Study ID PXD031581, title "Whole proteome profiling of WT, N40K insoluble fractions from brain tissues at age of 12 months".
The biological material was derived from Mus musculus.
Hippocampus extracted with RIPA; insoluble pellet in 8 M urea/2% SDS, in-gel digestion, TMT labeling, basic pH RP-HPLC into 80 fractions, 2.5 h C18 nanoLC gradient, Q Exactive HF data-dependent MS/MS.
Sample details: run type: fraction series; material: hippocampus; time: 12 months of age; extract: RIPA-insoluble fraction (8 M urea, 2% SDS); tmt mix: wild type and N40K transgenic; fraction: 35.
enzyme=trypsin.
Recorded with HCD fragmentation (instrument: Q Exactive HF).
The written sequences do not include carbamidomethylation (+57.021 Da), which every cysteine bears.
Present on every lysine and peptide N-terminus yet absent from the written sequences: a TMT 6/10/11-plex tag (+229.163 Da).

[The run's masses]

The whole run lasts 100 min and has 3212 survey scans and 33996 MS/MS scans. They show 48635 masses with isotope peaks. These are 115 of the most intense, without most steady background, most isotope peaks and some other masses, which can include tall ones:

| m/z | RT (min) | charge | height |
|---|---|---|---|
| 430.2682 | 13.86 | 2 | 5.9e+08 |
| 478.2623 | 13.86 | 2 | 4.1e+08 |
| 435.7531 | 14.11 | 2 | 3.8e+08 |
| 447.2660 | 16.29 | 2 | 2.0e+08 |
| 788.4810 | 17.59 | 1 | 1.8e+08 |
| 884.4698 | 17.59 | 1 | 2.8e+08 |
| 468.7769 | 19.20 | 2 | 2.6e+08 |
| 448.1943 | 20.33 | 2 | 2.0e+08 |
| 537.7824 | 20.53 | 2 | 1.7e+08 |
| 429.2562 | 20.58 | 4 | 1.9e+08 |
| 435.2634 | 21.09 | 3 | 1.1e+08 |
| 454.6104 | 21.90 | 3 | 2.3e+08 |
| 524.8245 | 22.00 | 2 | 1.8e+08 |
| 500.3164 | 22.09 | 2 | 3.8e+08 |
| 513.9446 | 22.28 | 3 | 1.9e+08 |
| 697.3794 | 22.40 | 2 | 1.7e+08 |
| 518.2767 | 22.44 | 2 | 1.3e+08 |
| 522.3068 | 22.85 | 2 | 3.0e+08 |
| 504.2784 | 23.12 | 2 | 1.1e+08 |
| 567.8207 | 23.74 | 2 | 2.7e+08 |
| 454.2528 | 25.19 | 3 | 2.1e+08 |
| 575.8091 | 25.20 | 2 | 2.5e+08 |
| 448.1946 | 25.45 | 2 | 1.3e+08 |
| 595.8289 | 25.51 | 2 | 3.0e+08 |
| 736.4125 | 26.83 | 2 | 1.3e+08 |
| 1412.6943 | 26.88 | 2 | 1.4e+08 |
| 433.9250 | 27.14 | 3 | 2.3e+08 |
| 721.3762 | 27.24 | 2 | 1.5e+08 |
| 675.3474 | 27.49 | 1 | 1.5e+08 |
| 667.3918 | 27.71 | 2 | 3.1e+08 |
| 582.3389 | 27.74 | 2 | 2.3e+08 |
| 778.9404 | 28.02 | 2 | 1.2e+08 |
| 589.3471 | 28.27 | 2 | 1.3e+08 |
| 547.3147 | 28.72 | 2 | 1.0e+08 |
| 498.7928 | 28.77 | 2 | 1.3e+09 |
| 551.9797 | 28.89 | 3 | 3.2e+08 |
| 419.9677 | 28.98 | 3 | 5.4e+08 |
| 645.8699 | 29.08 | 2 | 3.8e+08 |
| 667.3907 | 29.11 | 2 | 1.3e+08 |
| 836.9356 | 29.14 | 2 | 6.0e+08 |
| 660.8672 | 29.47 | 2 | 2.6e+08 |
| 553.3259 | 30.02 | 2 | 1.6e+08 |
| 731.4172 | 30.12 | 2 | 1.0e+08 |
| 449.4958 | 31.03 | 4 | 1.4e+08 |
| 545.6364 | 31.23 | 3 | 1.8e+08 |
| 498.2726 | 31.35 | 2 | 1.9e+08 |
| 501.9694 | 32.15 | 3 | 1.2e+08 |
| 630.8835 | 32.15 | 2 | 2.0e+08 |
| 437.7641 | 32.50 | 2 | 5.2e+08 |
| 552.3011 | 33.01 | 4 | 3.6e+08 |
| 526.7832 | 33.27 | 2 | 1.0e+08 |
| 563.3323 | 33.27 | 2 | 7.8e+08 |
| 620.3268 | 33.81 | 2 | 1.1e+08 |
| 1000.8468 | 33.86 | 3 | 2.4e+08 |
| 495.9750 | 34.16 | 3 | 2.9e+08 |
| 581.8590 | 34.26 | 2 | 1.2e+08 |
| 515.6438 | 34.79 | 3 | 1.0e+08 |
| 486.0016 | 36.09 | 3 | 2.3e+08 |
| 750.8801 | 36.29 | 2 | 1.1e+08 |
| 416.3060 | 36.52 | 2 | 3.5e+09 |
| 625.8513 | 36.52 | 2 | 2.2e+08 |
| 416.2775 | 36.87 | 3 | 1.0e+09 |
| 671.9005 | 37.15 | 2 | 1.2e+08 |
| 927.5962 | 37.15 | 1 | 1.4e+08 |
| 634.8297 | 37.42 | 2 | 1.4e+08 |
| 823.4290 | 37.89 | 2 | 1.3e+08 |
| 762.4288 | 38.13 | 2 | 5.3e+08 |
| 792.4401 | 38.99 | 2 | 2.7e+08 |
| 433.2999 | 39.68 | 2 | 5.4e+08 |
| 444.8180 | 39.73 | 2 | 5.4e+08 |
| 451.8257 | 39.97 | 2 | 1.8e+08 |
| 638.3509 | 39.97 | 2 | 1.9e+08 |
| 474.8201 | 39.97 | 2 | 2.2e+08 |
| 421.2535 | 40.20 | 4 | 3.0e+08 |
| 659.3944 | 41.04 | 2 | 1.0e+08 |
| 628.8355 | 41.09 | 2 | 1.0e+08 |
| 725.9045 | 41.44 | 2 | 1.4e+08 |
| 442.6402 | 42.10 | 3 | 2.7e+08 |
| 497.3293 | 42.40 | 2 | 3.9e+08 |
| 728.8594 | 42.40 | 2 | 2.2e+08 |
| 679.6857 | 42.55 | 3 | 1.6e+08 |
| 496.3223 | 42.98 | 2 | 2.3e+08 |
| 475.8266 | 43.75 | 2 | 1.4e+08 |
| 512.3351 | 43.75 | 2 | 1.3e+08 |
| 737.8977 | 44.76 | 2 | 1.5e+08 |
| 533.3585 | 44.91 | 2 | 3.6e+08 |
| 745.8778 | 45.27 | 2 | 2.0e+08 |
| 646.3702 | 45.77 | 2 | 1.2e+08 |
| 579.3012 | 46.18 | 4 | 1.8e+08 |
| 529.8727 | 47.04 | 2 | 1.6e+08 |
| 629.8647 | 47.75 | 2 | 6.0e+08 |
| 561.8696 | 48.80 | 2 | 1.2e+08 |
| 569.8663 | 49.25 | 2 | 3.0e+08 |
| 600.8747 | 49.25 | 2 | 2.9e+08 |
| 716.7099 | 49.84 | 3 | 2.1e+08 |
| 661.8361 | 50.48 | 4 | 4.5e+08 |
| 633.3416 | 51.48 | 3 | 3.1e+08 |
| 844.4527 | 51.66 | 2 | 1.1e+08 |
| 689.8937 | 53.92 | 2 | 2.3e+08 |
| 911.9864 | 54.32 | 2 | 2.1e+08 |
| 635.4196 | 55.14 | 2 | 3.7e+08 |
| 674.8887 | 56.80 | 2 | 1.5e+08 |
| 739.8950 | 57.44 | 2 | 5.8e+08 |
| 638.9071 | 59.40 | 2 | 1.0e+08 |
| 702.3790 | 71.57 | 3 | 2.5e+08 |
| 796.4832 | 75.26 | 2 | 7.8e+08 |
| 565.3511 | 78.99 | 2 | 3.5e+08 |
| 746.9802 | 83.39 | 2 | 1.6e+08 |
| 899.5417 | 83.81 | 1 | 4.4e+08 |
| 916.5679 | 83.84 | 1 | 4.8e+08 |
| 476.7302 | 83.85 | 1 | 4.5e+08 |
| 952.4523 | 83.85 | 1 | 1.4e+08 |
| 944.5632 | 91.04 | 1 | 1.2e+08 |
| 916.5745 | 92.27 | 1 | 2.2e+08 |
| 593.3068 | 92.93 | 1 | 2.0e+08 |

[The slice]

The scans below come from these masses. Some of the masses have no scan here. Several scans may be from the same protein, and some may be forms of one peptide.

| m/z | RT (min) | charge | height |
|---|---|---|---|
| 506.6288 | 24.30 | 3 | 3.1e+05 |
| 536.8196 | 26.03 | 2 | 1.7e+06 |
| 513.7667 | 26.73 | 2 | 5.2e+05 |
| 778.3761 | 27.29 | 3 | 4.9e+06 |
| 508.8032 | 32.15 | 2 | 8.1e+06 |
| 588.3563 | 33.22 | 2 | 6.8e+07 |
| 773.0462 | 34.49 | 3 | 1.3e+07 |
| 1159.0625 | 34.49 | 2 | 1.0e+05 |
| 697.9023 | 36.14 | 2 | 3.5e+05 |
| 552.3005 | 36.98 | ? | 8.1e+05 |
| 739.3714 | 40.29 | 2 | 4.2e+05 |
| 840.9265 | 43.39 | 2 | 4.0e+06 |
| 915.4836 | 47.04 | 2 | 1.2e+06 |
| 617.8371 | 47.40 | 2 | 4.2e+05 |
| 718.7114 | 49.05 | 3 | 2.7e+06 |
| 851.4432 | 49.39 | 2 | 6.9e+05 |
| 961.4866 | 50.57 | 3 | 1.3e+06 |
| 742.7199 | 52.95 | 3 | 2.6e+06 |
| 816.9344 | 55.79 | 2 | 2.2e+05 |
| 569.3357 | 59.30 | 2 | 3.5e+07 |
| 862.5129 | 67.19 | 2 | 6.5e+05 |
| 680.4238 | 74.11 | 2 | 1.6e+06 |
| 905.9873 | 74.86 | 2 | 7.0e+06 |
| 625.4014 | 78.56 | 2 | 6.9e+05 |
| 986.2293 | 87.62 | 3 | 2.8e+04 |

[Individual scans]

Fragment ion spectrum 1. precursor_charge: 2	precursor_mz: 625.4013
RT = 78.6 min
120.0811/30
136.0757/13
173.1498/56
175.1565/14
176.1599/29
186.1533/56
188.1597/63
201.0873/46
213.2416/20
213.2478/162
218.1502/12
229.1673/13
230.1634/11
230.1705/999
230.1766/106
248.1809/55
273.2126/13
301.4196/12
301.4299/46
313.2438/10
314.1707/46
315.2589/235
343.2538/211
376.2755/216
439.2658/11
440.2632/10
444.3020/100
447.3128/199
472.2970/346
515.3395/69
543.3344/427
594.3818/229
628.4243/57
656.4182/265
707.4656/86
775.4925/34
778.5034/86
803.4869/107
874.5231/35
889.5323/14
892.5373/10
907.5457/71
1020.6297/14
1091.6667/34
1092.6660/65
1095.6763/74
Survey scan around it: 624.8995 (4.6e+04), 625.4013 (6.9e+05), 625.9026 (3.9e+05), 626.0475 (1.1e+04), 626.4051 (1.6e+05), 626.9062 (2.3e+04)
Peaks accounted for: {"imm F": 120.08, "internal EA": 201.09, "cleaved tag": 230.17, "internal EAI": 314.17, "a1": 315.26, "b1": 343.25, "y1": 376.28, "a2": 444.30, "y2": 447.31, "b2": 472.30, "a3": 515.34, "b3": 543.33, "y3": 594.38, "a4": 628.42, "b4": 656.42, "y4": 707.47, "a5": 775.49, "y5": 778.50, "b5": 803.49, "b6": 874.52, "y6-H2O": 889.53, "y6": 907.55}
Proposed sequence: IEAIFAK (confidence 0.75) or LEALFAK (confidence 0.25)
Mass alone cannot separate the I and L versions.
From: Calmodulin-regulated spectrin-associated protein 3 (Camsap3, Q80VC9) (or a close relative)

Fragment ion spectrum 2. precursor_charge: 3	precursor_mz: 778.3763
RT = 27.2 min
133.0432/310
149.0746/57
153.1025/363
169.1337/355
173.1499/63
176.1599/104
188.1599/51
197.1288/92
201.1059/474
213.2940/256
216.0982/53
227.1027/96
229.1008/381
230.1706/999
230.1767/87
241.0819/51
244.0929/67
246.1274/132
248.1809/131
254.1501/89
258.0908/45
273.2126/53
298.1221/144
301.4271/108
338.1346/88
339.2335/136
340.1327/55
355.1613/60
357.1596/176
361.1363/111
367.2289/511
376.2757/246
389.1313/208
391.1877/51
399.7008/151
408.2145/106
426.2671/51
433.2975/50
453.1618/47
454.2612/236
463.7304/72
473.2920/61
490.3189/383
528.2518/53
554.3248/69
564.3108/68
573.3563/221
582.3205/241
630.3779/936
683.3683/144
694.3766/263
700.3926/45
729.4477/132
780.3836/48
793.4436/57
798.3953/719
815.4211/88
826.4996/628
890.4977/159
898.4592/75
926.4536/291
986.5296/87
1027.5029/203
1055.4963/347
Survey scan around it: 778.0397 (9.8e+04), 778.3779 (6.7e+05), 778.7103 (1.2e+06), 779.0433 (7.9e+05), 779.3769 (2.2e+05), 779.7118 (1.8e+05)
Peaks accounted for: {"imm C(cam)": 133.04, "cleaved tag": 230.17, "internal PVG": 254.15, "a1": 339.23, "internal QEP": 355.16, "internal CPV": 357.16, "b1": 367.23, "y1": 376.28, "internal PMC": 389.13, "b5-NH3 2+": 391.19, "b5 2+": 399.70, "a2": 426.27, "b2": 454.26, "b6 2+": 463.73, "y2-NH3": 473.29, "y2": 490.32, "b7 2+": 528.25, "a3": 554.32, "b3-H2O": 564.31, "y3-CH4SO": 573.36, "b3": 582.32, "y4-CH4SO": 630.38, "b4": 683.37, "y4": 694.38, "y5-CH4SO": 729.45, "b5-H2O": 780.38, "y5": 793.44, "b5": 798.40, "y6-CH4SO": 826.50, "y6": 890.50, "a6": 898.46, "b6": 926.45, "y7-CH4SO": 986.53, "a7": 1027.50, "b7": 1055.50}
Proposed sequence: HSQTDQEPMCPVGM(ox)NK (confidence 0.99)
From: Collagen alpha-2(IV) chain (Col4a2, P08122)

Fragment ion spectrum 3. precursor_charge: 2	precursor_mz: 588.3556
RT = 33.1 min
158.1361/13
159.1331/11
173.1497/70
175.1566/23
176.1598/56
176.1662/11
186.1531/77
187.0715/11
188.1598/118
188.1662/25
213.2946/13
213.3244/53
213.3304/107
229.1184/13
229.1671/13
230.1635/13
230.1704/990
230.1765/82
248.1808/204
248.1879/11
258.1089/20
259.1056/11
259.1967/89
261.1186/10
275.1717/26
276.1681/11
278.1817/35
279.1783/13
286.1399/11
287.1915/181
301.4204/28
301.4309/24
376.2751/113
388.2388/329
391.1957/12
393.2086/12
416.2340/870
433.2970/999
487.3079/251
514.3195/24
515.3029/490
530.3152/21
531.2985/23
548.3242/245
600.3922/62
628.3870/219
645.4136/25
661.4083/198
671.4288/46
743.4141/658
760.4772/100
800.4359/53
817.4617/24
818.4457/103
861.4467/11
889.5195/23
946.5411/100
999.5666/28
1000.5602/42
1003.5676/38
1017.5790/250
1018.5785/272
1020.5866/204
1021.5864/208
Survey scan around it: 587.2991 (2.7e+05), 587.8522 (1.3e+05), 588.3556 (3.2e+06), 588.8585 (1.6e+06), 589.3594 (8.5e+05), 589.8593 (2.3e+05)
Peaks accounted for: {"internal EV": 229.12, "cleaved tag": 230.17, "a1": 259.20, "internal LDG": 286.14, "b1": 287.19, "y1": 376.28, "a2": 388.24, "b2": 416.23, "y2": 433.30, "a3": 487.31, "b3": 515.30, "y3-H2O": 530.32, "y3-NH3": 531.30, "y3": 548.32, "a4": 600.39, "b4": 628.39, "y4": 661.41, "b5": 743.41, "y5": 760.48, "b6": 800.44, "y6": 889.52}
Proposed sequence: GEVLDGK (confidence 0.99)
From: RUN domain-containing protein 3A (Rundc3a, O08576)

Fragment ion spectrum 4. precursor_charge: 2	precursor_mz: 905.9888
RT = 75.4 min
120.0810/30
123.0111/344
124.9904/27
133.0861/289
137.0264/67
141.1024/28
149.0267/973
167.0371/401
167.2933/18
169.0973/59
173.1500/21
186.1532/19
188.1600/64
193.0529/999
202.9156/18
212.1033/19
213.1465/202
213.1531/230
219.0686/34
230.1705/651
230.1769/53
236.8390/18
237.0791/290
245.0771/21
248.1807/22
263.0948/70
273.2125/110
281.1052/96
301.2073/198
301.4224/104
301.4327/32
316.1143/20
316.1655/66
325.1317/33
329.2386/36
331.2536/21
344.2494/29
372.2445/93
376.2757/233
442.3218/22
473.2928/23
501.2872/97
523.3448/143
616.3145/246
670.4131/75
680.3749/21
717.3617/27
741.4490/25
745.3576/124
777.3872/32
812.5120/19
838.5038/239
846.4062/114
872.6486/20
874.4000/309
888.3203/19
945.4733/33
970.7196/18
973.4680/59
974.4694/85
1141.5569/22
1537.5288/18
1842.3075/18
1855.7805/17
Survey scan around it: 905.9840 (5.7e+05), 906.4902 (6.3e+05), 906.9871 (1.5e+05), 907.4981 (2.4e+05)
Peaks accounted for: {"imm F": 120.08, "cleaved tag": 230.17, "a1": 273.21, "b1": 301.21, "internal AED": 316.11, "internal PAF": 316.17, "a2": 344.25, "b2": 372.24, "y1": 376.28, "a3": 473.29, "b3": 501.29, "y2": 523.34, "b4": 616.31, "y3": 670.41, "a5": 717.36, "y4": 741.45, "b5": 745.36, "y5": 838.50, "a6": 846.41, "b6": 874.40, "a7": 945.47, "b7": 973.47, "b9": 1141.56}
Proposed sequence: AAEDEEVPAFFK (confidence 0.99)
From: Dihydropyrimidinase-related protein 2 (Dpysl2, A0AAQ4VMY7)

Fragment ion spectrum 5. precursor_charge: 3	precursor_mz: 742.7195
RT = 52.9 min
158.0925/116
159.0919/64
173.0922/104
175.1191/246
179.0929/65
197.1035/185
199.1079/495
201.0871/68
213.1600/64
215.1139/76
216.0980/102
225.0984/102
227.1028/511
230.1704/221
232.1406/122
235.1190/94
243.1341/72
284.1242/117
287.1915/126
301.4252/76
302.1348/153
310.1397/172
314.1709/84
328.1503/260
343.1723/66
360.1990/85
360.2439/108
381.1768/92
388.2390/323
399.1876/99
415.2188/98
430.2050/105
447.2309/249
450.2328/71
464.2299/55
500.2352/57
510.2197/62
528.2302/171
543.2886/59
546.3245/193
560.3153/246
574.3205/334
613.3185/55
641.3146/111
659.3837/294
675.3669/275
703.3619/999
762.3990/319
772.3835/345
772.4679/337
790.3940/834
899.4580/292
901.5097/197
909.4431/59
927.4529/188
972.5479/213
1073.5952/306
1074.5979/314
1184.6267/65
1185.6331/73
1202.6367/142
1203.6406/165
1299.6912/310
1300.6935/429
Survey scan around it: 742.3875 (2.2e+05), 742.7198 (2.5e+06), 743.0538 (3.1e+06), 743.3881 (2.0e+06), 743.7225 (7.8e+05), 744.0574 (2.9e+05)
Peaks accounted for: {"y1-NH3": 158.09, "imm W": 159.09, "internal TA": 173.09, "y1": 175.12, "internal SH-CO": 197.10, "internal PE-CO": 199.11, "internal AE": 201.09, "internal LV": 213.16, "y2-NH3": 215.11, "internal SQ": 216.10, "internal SH": 225.10, "internal PE": 227.10, "cleaved tag": 230.17, "y2": 232.14, "internal HP": 235.12, "internal EL": 243.13, "internal ETA-H2O": 284.12, "b1": 287.19, "internal ETA": 302.13, "internal PET-H2O": 310.14, "internal AEL": 314.17, "internal PET": 328.15, "y3-NH3": 343.17, "y3": 360.20, "a2": 360.24, "b2": 388.24, "internal PETA": 399.19, "internal TAEL": 415.22, "y4-NH3": 430.21, "y4": 447.23, "b6 2+": 464.23, "internal PETAE": 528.23, "y5-NH3": 543.29, "a3": 546.32, "y5": 560.32, "b3": 574.32, "internal PETAEL": 641.31, "y6": 659.38, "a4": 675.37, "b4": 703.36, "y14 2+": 762.40, "b5-H2O": 772.38, "y7": 772.47, "b5": 790.39, "a6": 899.46, "y8": 901.51, "b6-H2O": 909.44, "b6": 927.45, "y9": 972.55, "y10": 1073.60, "y10 13C": 1074.60, "y11-H2O": 1184.63, "y11-H2O 13C": 1185.63, "y11": 1202.64, "y11 13C": 1203.64, "y12": 1299.69, "y12 13C": 1300.69}
Proposed sequence: GTWESHPETAELVLSQGR (confidence 0.99)
From: Guanine nucleotide-binding protein-like 1 (Gnl1, P36916)

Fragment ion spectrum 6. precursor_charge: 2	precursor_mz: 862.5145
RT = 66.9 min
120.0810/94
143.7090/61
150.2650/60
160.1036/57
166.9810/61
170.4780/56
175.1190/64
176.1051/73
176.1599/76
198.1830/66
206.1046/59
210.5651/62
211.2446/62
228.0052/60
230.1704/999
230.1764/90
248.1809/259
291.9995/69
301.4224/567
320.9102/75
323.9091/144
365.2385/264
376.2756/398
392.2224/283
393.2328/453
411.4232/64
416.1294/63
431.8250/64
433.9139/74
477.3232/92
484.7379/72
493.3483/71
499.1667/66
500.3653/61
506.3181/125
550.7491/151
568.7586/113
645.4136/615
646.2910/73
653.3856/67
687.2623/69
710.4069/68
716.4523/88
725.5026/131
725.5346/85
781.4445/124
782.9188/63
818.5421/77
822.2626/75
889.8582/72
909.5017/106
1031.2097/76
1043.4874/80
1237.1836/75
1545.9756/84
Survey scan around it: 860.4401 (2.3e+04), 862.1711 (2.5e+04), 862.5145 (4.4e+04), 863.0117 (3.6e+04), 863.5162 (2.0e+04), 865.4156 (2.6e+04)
Peaks accounted for: {"imm F": 120.08, "cleaved tag": 230.17, "a1": 365.24, "y1": 376.28, "b1": 393.23, "y2": 477.32, "b2": 506.32, "y4": 645.41, "b3": 653.39, "b4": 710.41, "y5": 716.45, "b5": 781.44, "b6": 909.50}
Proposed sequence: YIFGAQVAPATK (confidence 0.99)
From: Protocadherin 9 (Pcdh9, F8VPK8)

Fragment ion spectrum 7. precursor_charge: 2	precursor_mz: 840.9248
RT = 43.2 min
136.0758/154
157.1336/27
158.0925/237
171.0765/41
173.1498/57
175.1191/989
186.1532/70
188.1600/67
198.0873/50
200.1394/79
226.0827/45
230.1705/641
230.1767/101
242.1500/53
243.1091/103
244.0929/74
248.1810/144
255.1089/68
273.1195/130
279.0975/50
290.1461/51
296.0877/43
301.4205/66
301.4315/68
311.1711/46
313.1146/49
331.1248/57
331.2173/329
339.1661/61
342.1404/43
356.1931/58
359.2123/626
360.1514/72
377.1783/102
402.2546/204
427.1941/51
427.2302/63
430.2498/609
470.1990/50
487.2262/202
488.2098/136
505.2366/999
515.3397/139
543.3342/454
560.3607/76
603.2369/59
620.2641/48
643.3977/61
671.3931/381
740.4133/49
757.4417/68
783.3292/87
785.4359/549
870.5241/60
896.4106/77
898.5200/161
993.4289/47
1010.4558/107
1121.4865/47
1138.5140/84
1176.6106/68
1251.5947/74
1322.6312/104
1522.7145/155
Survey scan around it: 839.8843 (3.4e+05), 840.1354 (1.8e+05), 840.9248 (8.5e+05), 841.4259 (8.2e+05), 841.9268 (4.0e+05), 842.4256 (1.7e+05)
Peaks accounted for: {"imm Y": 136.08, "y1-NH3": 158.09, "y1": 175.12, "cleaved tag": 230.17, "internal LQ": 242.15, "internal QN": 243.11, "internal DQ": 244.09, "y2-NH3": 273.12, "internal YD": 279.10, "y2": 290.15, "internal DQS-H2O": 313.11, "internal DQS": 331.12, "a1": 331.22, "internal LQN": 356.19, "b1": 359.21, "y3-NH3": 360.15, "y3": 377.18, "a2": 402.25, "internal ALQN": 427.23, "b2": 430.25, "y4-H2O": 487.23, "y4-NH3": 488.21, "y4": 505.24, "a3": 515.34, "b3": 543.33, "y5-NH3": 603.24, "y5": 620.26, "a4": 643.40, "b4": 671.39, "a5": 757.44, "y6": 783.33, "b5": 785.44, "a6": 870.52, "y7": 896.41, "b6": 898.52, "y8-NH3": 993.43, "y8": 1010.46, "y9-NH3": 1121.49, "y9": 1138.51, "b8": 1176.61, "y10": 1251.59, "y11": 1322.63}
Proposed sequence: EALQNIYDQSDR (confidence 0.99)
From: Dihydropyrimidinase-related protein 2 (Dpysl2, A0AAQ4VMY7)

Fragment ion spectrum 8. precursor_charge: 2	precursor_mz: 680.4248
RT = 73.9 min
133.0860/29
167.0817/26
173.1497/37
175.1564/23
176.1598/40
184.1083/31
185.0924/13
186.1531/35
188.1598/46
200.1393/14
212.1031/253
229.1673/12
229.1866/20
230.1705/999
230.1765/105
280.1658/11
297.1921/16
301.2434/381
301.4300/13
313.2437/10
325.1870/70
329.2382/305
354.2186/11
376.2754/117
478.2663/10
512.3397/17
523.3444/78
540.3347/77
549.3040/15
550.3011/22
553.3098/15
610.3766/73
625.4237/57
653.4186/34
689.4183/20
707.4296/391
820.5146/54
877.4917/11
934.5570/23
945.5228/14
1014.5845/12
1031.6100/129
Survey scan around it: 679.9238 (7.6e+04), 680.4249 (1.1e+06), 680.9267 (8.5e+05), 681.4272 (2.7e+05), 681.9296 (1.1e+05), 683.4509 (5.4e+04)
Peaks accounted for: {"internal PS-H2O": 167.08, "internal PN-CO": 184.11, "internal PS": 185.09, "internal PN": 212.10, "cleaved tag": 230.17, "a1": 301.24, "internal PNL": 325.19, "b1": 329.24, "y4 2+": 354.22, "y1": 376.28, "a3": 512.34, "y2": 523.34, "b3": 540.33, "y3": 610.38, "a4": 625.42, "b4": 653.42, "y4-H2O": 689.42, "y4": 707.43, "y5": 820.51, "y6": 934.56, "y7-NH3": 1014.58, "y7": 1031.61}
Proposed sequence: VPNLPSFK (confidence 0.99)
From: AP-3 complex subunit sigma-1 (Ap3s1, Q9DCR2)

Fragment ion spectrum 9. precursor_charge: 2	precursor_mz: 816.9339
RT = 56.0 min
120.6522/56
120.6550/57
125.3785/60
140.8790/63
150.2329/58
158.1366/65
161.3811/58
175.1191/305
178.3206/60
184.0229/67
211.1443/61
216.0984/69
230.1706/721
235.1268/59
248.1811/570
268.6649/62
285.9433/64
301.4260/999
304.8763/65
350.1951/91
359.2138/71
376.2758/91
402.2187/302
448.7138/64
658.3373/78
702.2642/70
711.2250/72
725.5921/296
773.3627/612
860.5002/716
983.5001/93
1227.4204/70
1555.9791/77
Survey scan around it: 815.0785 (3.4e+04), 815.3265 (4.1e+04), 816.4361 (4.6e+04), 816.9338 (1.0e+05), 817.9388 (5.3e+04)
Peaks accounted for: {"y1": 175.12, "cleaved tag": 230.17, "b2": 402.22, "b4": 658.34, "b5": 773.36, "y7": 860.50, "b7": 983.50}
Proposed sequence: GDQQDPLLSQFR (confidence 0.85)
From: Gem (Nuclear organelle) associated protein 4 (Gemin4, Q6P6L6)

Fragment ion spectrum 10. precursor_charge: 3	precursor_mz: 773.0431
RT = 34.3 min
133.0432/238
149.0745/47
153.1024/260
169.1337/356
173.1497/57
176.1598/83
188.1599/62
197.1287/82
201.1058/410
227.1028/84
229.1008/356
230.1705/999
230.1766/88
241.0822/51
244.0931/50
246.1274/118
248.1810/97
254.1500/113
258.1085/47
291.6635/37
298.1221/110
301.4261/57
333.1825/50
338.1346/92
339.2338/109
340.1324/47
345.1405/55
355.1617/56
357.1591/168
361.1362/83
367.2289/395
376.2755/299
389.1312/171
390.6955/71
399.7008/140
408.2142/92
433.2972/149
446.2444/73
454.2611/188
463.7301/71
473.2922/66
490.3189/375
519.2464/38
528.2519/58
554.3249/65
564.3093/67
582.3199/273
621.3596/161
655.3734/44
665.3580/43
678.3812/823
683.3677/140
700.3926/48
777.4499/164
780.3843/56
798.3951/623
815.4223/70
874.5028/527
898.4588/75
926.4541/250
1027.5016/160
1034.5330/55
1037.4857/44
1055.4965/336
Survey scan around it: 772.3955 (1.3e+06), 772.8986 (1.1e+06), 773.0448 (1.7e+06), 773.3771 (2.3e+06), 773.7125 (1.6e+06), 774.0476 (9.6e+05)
Relative to scan 2, the neutral mass is about 16.00 Da lighter. The peaks in common include that scan's b5, b5 2+, b6, b6 2+, b7, b7 2+, y1 and y2. Shifted by that mass: that scan's y4 to 678.38, y5 to 777.45, y6 to 874.50.
Peaks accounted for: {"imm C(cam)": 133.04, "internal PV-CO": 169.13, "internal PV": 197.13, "internal PM-CO": 201.11, "internal EP": 227.10, "internal PM": 229.10, "cleaved tag": 230.17, "internal DQ": 244.09, "internal PVG": 254.15, "internal QE": 258.11, "b3 2+": 291.66, "b4-H2O 2+": 333.18, "a1": 339.23, "internal QTD": 345.14, "internal QEP": 355.16, "internal CPV": 357.16, "b1": 367.23, "y1": 376.28, "internal PMC": 389.13, "b5-H2O 2+": 390.70, "b5 2+": 399.70, "b2": 454.26, "b6 2+": 463.73, "y2-NH3": 473.29, "y2": 490.32, "b7-H2O 2+": 519.25, "b7 2+": 528.25, "a3": 554.32, "b3-H2O": 564.31, "b3": 582.32, "y3": 621.36, "a4": 655.37, "b4-H2O": 665.36, "y4": 678.38, "b4": 683.37, "y5": 777.45, "b5-H2O": 780.38, "b5": 798.40, "y6": 874.50, "a6": 898.46, "b6": 926.45, "a7": 1027.50, "y7": 1034.53, "b7-H2O": 1037.49, "b7": 1055.50}
Proposed sequence: HSQTDQEPMCPVGMNK (confidence 0.99)
From: Collagen alpha-2(IV) chain (Col4a2, P08122)

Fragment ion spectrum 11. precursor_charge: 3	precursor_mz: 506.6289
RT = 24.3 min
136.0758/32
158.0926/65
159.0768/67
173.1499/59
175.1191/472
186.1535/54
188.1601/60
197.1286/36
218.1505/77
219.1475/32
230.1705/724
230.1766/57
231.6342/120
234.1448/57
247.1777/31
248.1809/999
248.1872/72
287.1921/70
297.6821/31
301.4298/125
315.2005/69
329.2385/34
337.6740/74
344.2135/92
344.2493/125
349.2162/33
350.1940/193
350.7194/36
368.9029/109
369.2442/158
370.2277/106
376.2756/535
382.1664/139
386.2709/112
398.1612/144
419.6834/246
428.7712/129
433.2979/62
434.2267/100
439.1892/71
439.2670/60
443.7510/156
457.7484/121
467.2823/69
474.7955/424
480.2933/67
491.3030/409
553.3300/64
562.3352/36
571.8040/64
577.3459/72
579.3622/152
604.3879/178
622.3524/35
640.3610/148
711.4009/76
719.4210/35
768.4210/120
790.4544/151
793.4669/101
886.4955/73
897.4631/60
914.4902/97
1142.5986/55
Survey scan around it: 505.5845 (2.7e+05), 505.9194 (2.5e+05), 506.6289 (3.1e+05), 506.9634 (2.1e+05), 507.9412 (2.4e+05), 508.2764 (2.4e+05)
Peaks accounted for: {"cleaved tag": 230.17, "y1": 376.28, "b1": 386.27, "b7 2+": 457.75, "y2": 491.30, "b3-NH3": 553.33, "b9 2+": 571.80, "y3": 604.39, "b4-NH3": 640.36, "b5-NH3": 711.40, "b6-NH3": 768.42, "y5": 790.45, "a7": 886.50, "b7-NH3": 897.46, "b7": 914.49, "b9": 1142.60}
Proposed sequence: RPSSAGELDK (confidence 0.99)
From: Death-inducer obliterator 1 (Dido1, Q8C9B9)

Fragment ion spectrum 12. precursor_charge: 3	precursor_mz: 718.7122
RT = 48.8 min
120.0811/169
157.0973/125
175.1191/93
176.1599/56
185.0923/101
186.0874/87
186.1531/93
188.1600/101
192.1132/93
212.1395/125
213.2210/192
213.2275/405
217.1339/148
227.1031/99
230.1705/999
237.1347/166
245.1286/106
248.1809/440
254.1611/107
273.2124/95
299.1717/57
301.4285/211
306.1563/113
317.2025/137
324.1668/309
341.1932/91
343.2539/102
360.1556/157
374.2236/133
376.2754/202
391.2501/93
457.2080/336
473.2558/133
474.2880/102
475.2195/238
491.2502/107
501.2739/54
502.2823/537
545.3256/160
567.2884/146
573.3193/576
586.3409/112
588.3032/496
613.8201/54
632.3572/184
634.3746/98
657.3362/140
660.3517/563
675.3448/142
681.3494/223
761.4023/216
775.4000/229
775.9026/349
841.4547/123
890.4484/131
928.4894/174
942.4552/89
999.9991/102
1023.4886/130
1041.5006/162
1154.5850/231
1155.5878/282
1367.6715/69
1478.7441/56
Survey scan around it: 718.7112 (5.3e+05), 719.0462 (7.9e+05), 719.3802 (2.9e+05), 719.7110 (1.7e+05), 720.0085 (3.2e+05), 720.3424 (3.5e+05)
Peaks accounted for: {"imm F": 120.08, "cleaved tag": 230.17, "b1": 317.20, "internal PSR": 341.19, "internal PFD": 360.16, "b2": 374.22, "internal PPFD": 457.21, "a3": 474.29, "y4": 491.25, "b3": 502.28, "a4": 545.33, "internal PSRPE": 567.29, "b4": 573.32, "y5": 588.30, "b10 2+": 613.82, "a5": 632.36, "b11 2+": 657.34, "b5": 660.35, "b13-NH3 2+": 775.40, "b13-NH3 2+ 13C": 775.90, "y7": 841.45, "y8": 928.49, "y10": 1154.59, "y10 13C": 1155.59}
Proposed sequence: SGQASPSRPESPRPPFDL (confidence 0.99)
From: Isoform 4 of Dynamin-1 (Dnm1, P39053-4) (or a close relative)

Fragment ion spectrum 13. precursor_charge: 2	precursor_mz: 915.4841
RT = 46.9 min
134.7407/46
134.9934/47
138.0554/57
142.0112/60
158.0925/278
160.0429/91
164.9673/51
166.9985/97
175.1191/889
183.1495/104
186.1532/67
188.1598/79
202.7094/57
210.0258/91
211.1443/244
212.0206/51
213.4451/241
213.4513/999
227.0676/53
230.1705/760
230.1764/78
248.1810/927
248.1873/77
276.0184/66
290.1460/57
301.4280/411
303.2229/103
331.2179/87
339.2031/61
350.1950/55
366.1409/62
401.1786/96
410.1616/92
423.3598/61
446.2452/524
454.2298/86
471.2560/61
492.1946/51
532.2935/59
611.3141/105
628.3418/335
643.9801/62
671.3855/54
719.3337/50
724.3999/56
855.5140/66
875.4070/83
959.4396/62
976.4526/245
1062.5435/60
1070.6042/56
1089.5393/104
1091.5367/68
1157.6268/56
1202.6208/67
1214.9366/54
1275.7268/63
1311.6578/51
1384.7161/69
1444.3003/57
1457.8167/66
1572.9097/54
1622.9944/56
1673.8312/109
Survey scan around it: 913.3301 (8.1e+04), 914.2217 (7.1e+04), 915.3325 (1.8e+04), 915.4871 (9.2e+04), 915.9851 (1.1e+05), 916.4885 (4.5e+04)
Peaks accounted for: {"y1-NH3": 158.09, "y1": 175.12, "cleaved tag": 230.17, "y2": 290.15, "a1": 303.22, "b1": 331.22, "internal PLQ": 339.20, "y3-NH3": 401.18, "b2": 446.25, "internal PLQD": 454.23, "a3": 532.29, "y5-NH3": 611.31, "y5": 628.34, "y6-NH3": 724.40, "b6": 875.41, "b7": 976.45, "b8": 1089.54, "b9": 1202.62, "y12": 1384.72}
Proposed sequence: TDNNSNTLLPLQDR (confidence 0.99)
From: Cytoplasmic polyadenylation element binding protein 2 (Cpeb2, E9Q5X2)

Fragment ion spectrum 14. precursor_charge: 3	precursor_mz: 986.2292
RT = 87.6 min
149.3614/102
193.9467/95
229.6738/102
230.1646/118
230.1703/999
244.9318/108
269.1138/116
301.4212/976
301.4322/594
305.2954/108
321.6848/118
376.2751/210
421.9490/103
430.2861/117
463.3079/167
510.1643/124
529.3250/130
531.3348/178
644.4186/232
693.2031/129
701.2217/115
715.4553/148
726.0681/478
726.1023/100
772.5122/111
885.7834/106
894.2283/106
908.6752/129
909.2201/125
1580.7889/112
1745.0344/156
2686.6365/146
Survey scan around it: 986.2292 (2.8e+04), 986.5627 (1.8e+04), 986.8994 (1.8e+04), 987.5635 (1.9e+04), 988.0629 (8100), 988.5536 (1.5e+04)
Peaks accounted for: {"cleaved tag": 230.17, "y1": 376.28, "b2": 430.29, "y2": 463.31, "b3": 531.33, "b4": 644.42, "b5": 715.46}
Proposed sequence: SITIANQTNCPLYVTKVMSK with an M+1 precursor (confidence 0.85)
From: Dihydropyrimidinase-related protein 2 (Dpysl2, A0AAQ4VMY7)

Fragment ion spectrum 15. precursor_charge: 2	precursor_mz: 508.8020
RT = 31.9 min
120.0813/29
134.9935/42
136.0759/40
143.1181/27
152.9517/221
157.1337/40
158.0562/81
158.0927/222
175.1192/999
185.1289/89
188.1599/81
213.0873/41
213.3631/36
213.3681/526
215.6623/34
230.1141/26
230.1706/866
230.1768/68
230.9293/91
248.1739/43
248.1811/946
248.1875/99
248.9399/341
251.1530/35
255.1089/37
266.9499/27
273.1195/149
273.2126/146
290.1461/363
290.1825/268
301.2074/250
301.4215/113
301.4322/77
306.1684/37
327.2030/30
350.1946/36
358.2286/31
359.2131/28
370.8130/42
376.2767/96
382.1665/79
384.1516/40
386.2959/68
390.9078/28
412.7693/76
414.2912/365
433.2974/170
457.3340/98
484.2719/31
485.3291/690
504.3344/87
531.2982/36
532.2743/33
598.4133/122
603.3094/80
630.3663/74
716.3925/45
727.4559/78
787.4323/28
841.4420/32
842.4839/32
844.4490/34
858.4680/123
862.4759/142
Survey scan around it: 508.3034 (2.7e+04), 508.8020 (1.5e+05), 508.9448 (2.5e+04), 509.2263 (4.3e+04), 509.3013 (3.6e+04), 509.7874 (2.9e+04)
Peaks accounted for: {"internal LA-CO": 157.13, "y1-NH3": 158.09, "y1": 175.12, "internal LA": 185.13, "cleaved tag": 230.17, "y2-NH3": 273.12, "a1": 273.21, "y2": 290.15, "b1": 301.21, "a2": 386.30, "b2": 414.29, "a3": 457.33, "b3": 485.33, "y4": 532.27, "b4": 598.41, "y5": 603.31, "y6": 716.39, "b5": 727.46, "b6": 842.48}
Proposed sequence: ALAIEDR (confidence 0.98)
From: Kelch-like protein 11 (Klhl11, Q8CE33)

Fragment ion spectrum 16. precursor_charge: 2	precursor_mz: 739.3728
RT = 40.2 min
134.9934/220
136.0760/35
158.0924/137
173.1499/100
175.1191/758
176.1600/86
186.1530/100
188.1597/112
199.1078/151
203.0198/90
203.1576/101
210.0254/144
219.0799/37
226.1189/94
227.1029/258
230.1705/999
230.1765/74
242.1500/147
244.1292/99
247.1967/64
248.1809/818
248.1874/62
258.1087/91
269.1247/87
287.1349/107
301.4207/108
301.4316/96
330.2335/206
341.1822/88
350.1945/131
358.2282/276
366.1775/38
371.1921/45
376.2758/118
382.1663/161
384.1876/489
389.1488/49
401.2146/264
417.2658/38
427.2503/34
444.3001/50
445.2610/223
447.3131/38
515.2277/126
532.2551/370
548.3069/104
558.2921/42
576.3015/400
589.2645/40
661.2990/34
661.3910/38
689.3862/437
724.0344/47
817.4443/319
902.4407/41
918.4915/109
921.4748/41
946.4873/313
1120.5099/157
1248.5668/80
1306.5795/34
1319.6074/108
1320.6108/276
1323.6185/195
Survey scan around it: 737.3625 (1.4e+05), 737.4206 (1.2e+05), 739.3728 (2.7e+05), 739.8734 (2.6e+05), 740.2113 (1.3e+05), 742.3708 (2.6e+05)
Peaks accounted for: {"y1-NH3": 158.09, "y1": 175.12, "internal PE-CO": 199.11, "internal SM": 219.08, "internal PE": 227.10, "cleaved tag": 230.17, "internal LQ": 242.15, "internal QE": 258.11, "y2-NH3": 287.13, "a1": 330.23, "b1": 358.23, "internal LQE": 371.19, "y3-NH3": 384.19, "internal QEM": 389.15, "y3": 401.21, "a2": 417.27, "b2-H2O": 427.25, "b2": 445.26, "y4-NH3": 515.23, "y4": 532.26, "a3": 548.31, "b3-H2O": 558.29, "b3": 576.30, "y5": 661.30, "a4": 661.39, "b4": 689.39, "b5": 817.44, "y7": 902.44, "a6": 918.49, "b6": 946.49, "y9": 1120.51}
Proposed sequence: QSMLQEMPER (confidence 0.99)
From: Ubiquinol-cytochrome-c reductase complex assembly factor 3 (Uqcc3, Q8K2T4)

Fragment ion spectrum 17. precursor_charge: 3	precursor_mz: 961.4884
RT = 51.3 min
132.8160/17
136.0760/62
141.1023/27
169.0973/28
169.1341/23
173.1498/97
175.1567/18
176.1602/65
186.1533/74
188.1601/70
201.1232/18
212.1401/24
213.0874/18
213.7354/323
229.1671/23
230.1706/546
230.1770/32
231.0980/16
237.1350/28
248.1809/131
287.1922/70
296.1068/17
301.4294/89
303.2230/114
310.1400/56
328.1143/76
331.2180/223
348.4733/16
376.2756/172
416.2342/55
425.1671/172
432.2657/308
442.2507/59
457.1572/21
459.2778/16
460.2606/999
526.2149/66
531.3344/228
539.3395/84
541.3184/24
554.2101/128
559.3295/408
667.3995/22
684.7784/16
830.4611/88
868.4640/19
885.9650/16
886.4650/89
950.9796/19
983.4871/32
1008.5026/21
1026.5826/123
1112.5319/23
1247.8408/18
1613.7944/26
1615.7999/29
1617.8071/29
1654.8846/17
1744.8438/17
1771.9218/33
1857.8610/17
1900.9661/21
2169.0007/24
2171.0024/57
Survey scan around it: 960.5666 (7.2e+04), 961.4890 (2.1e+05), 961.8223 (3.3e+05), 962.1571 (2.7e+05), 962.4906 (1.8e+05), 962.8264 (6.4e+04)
Peaks accounted for: {"imm Y": 136.08, "internal PA-CO": 141.10, "internal PA": 169.10, "internal PD": 213.09, "cleaved tag": 230.17, "a1": 303.22, "internal PPD": 310.14, "internal PDD": 328.11, "b1": 331.22, "y1": 376.28, "internal PPDD": 425.17, "a2": 432.27, "b2-H2O": 442.25, "internal PDDE": 457.16, "b2": 460.26, "a3": 531.33, "y2": 539.34, "b3-H2O": 541.32, "internal PPDDE": 554.21, "b3": 559.33, "y3": 667.40, "y4": 830.46, "b6": 868.46, "y12 2+": 885.97, "b7": 983.49, "y6": 1026.58, "b8": 1112.53}
Proposed sequence: TEVPPDDEPAYCPRPVYQYK (confidence 0.99)
From: Rho GTPase-activating protein 32 (Arhgap32, Q811P8)

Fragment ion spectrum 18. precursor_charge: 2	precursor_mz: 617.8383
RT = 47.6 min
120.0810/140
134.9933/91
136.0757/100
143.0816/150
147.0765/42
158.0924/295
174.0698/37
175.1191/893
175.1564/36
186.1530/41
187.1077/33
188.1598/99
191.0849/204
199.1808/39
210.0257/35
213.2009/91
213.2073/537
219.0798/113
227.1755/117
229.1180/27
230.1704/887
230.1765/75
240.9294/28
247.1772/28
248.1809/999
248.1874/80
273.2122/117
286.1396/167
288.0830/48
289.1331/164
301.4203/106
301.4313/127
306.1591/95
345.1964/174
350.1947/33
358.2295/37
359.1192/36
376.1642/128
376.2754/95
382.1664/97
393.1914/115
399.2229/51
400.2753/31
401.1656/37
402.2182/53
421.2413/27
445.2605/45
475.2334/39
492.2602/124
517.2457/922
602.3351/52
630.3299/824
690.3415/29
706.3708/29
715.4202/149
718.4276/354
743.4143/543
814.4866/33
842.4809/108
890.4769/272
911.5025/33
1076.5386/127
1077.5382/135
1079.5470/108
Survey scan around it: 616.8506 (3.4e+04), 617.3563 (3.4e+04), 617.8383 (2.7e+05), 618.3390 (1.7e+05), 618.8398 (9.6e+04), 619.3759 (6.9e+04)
Peaks accounted for: {"y1-NH3": 158.09, "y1": 175.12, "internal VS": 187.11, "internal SM-CO": 191.08, "internal LI-CO": 199.18, "internal SM": 219.08, "internal LI": 227.18, "internal DL": 229.12, "cleaved tag": 230.17, "internal GDL": 286.14, "y2-NH3": 289.13, "y2": 306.16, "b1": 345.20, "y3-NH3": 376.16, "y3": 393.19, "internal GDLI": 399.22, "b2": 402.22, "y4-NH3": 475.23, "y4": 492.26, "b3": 517.25, "a4": 602.34, "b4": 630.33, "a5": 715.42, "y6": 718.43, "b5": 743.41, "a6": 814.49, "b6": 842.48, "y8": 890.48, "b7-H2O": 911.50}
Proposed sequence: DGDLIVSMR (confidence 0.99)
From: Histone-lysine N-methyltransferase SETDB1 (Setdb1, O88974)

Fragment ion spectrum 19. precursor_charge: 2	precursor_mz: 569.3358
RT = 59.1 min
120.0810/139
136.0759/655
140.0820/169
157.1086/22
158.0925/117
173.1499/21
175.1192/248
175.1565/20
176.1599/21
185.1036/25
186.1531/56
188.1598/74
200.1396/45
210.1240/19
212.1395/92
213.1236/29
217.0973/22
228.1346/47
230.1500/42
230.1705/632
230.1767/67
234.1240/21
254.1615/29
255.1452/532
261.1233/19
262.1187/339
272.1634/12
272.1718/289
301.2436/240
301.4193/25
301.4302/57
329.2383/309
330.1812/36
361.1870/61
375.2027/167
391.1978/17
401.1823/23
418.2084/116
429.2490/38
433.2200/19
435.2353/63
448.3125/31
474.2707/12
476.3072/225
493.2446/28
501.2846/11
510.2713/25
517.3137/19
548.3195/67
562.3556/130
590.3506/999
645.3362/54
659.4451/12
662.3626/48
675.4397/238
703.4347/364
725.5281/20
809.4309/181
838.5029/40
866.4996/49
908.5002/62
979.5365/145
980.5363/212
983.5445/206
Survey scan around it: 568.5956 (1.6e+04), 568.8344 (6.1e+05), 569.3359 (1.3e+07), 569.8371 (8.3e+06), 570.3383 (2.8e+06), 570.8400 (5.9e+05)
Peaks accounted for: {"imm F": 120.08, "imm Y": 136.08, "y1-H2O": 157.11, "y1-NH3": 158.09, "y1": 175.12, "internal NL-CO": 200.14, "internal NL": 228.13, "cleaved tag": 230.17, "internal FN-CO": 234.12, "y2-H2O": 254.16, "y2-NH3": 255.15, "internal YP": 261.12, "internal FN": 262.12, "y2": 272.17, "a1": 301.24, "b1": 329.24, "internal FNL": 375.20, "internal NLY": 391.20, "y3-NH3": 418.21, "y3": 435.24, "a2": 448.31, "b2": 476.31, "y4": 548.32, "a3": 562.36, "b3": 590.35, "y5-NH3": 645.34, "y5": 662.36, "a4": 675.44, "b4": 703.43, "y6": 809.43, "a5": 838.50, "b5": 866.50}
Proposed sequence: VFNLYPR (confidence 0.99)
From: Dihydropyrimidinase-related protein 2 (Dpysl2, A0AAQ4VMY7)

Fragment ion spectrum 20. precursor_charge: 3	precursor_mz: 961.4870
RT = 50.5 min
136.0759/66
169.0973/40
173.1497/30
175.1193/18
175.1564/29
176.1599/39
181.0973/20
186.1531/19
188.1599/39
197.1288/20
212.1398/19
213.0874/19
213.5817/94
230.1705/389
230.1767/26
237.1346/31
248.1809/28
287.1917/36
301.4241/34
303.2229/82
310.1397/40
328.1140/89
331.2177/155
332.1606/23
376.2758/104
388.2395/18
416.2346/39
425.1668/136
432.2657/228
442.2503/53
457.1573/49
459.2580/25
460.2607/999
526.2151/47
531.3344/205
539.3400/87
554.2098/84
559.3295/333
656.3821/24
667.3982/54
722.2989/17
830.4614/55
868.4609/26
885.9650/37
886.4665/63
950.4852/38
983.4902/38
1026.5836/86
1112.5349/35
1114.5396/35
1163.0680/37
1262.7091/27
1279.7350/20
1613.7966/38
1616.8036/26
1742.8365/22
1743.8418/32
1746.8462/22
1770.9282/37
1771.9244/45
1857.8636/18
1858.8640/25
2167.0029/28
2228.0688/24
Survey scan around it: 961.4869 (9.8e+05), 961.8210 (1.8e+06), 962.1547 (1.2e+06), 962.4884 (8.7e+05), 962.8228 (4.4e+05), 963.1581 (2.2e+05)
The same precursor as scan 17. Recurring here: that scan's b7, b8, y1, y2, y3, y4, y6 and y12 2+.
Peaks accounted for: {"imm Y": 136.08, "internal PA": 169.10, "internal VP": 197.13, "internal PD": 213.09, "cleaved tag": 230.17, "a1": 303.22, "internal PPD": 310.14, "internal PDD": 328.11, "b1": 331.22, "internal PAY": 332.16, "y1": 376.28, "internal PPDD": 425.17, "a2": 432.27, "b2-H2O": 442.25, "internal PDDE": 457.16, "b2": 460.26, "a3": 531.33, "y2": 539.34, "internal PPDDE": 554.21, "b3": 559.33, "b4": 656.38, "y3": 667.40, "y4": 830.46, "b6": 868.46, "y12 2+": 885.97, "y12 2+ 13C": 886.47, "y13 2+": 950.49, "b7": 983.49, "y6": 1026.58, "b8": 1112.53, "y8-NH3": 1262.71, "y8": 1279.74, "y12": 1770.93, "y12 13C": 1771.92}
Proposed sequence: TEVPPDDEPAYCPRPVYQYK (confidence 0.99)
From: Rho GTPase-activating protein 32 (Arhgap32, Q811P8)

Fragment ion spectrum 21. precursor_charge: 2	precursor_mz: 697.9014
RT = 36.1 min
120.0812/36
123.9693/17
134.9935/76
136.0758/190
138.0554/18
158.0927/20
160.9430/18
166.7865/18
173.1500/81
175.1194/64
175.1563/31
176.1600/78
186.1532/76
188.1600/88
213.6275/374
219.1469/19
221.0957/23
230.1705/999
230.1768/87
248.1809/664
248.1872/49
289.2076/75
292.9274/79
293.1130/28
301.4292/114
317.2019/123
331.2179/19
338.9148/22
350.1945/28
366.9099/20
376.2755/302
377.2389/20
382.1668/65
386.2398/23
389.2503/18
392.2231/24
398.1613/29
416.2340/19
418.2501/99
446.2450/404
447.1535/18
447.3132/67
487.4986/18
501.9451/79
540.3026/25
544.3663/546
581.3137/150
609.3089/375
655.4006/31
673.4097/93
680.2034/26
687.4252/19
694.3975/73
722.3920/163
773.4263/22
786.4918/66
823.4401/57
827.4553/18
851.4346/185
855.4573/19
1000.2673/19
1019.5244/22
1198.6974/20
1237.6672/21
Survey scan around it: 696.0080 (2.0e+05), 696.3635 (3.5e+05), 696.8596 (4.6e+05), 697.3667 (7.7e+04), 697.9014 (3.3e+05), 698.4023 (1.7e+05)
Peaks accounted for: {"imm Y": 136.08, "cleaved tag": 230.17, "a1": 289.21, "internal EY": 293.11, "b1": 317.20, "y1": 376.28, "a2": 418.25, "b2": 446.25, "y2": 447.31, "y3": 544.37, "a3": 581.31, "b3": 609.31, "y4-H2O": 655.40, "y4": 673.41, "a4": 694.40, "b4": 722.39, "y5": 786.49, "a5": 823.44, "b5": 851.43, "b7": 1019.52}
Proposed sequence: SEYIEPAK (confidence 0.99)
From: Protein virilizer homolog (Virma, A2AIV2)

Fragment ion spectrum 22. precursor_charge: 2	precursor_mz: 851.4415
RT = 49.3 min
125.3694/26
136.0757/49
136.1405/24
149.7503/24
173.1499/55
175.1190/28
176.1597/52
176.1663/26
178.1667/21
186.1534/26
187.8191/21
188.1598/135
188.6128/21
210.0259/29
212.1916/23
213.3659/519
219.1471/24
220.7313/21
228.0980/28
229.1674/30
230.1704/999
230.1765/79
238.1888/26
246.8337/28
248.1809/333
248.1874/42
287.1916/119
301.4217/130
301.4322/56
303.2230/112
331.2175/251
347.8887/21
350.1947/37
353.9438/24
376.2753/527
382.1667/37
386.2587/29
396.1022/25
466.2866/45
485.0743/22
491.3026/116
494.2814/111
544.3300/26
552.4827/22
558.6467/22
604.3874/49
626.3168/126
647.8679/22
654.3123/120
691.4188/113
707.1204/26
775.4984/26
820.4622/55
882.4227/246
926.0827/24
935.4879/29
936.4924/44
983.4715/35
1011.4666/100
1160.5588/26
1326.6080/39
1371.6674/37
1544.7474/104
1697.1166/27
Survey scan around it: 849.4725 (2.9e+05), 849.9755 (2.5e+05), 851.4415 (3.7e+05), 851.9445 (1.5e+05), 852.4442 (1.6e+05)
Peaks accounted for: {"imm Y": 136.08, "cleaved tag": 230.17, "a1": 303.22, "b1": 331.22, "y1": 376.28, "a2": 466.29, "y2": 491.30, "b2": 494.28, "y3": 604.39, "a3": 626.32, "b3": 654.31, "y4": 691.42, "y5": 820.46, "b5": 882.42, "y6": 935.49, "a6": 983.47, "b6": 1011.47, "b9": 1326.61, "y9": 1371.67}
Proposed sequence: TYCLDESIDK (confidence 0.99)
From: Sorting nexin-14 (Snx14, Q8BHY8)

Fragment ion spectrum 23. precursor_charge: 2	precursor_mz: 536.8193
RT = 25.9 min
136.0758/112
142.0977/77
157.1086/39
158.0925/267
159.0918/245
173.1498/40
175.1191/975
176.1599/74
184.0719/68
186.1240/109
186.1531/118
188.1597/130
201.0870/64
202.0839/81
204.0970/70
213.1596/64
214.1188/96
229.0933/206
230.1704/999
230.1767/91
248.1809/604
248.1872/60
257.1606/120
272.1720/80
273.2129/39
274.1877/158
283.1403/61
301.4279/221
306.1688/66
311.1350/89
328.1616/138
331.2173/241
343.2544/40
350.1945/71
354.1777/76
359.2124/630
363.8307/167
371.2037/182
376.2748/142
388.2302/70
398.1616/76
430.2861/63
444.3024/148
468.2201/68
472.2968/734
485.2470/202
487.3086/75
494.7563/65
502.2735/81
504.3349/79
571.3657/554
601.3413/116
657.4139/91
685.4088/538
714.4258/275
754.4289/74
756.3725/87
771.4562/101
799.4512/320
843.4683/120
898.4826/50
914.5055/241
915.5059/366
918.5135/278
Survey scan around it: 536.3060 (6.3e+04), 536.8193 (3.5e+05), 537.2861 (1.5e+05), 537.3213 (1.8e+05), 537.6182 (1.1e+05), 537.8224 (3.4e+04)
Peaks accounted for: {"y1-H2O": 157.11, "y1-NH3": 158.09, "y1": 175.12, "internal VN-CO": 186.12, "internal IV": 213.16, "internal VN": 214.12, "internal NN": 229.09, "cleaved tag": 230.17, "y2-NH3": 257.16, "y2": 274.19, "internal VNN": 328.16, "a1": 331.22, "b1": 359.21, "y3-NH3": 371.20, "y3": 388.23, "a2": 444.30, "b2": 472.30, "y4-NH3": 485.25, "y4": 502.27, "b3": 571.37, "y5": 601.34, "a4": 657.41, "b4": 685.41, "y6": 714.43, "a5": 771.46, "b5": 799.45}
Proposed sequence: EIVNNVR (confidence 0.99)
From: DNA topoisomerase 2-beta (Top2b, Q64511)

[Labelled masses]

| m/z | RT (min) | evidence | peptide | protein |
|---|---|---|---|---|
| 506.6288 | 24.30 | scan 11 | RPSSAGELDK | Dido1 |
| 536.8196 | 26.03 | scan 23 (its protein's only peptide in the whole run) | EIVNNVR | Top2b (rests on one peptide) |
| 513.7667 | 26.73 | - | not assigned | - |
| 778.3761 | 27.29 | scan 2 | HSQTDQEPMCPVGM(ox)NK | Col4a2 |
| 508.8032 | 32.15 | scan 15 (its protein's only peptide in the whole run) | ALAIEDR | Klhl11 (rests on one peptide) |
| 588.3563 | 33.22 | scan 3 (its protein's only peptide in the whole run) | GEVLDGK | Rundc3a (rests on one peptide) |
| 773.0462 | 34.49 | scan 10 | HSQTDQEPMCPVGMNK | Col4a2 |
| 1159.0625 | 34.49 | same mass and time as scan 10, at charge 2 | HSQTDQEPMCPVGMNK | Col4a2 |
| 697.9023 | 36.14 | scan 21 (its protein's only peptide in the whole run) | SEYIEPAK | Virma (rests on one peptide) |
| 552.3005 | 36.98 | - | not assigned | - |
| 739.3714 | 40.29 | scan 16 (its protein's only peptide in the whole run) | QSMLQEMPER | Uqcc3 (rests on one peptide) |
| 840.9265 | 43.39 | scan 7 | EALQNIYDQSDR | Dpysl2 |
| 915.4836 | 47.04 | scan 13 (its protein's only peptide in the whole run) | TDNNSNTLLPLQDR | Cpeb2 (rests on one peptide) |
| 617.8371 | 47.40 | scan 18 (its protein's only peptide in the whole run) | DGDLIVSMR | Setdb1 (rests on one peptide) |
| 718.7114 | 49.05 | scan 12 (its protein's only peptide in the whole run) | SGQASPSRPESPRPPFDL | Dnm1 (or a close relative) (rests on one peptide) |
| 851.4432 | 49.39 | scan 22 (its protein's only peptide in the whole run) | TYCLDESIDK | Snx14 (rests on one peptide) |
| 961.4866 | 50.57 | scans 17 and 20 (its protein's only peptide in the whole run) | TEVPPDDEPAYCPRPVYQYK | Arhgap32 (rests on one peptide) |
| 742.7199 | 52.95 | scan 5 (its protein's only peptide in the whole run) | GTWESHPETAELVLSQGR | Gnl1 (rests on one peptide) |
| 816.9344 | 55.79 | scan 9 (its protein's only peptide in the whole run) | GDQQDPLLSQFR | Gemin4 (rests on one peptide) |
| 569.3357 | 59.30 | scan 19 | VFNLYPR | Dpysl2 |
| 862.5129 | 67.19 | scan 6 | YIFGAQVAPATK | Pcdh9 |
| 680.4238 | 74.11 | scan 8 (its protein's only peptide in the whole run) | VPNLPSFK | Ap3s1 (rests on one peptide) |
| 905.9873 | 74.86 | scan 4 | AAEDEEVPAFFK | Dpysl2 |
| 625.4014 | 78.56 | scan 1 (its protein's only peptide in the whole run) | IEAIFAK (I or L uncertain) | Camsap3 (or a close relative) (rests on one peptide) |
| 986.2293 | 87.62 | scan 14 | SITIANQTNCPLYVTKVMSK with an M+1 precursor | Dpysl2 |

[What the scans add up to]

- Scans 4, 7, 14 and 19: 4 peptides of Dihydropyrimidinase-related protein 2 (Dpysl2, A0AAQ4VMY7). These scans cover residues 10-21, 106-117, 340-359 and 492-498 of its 673 residues.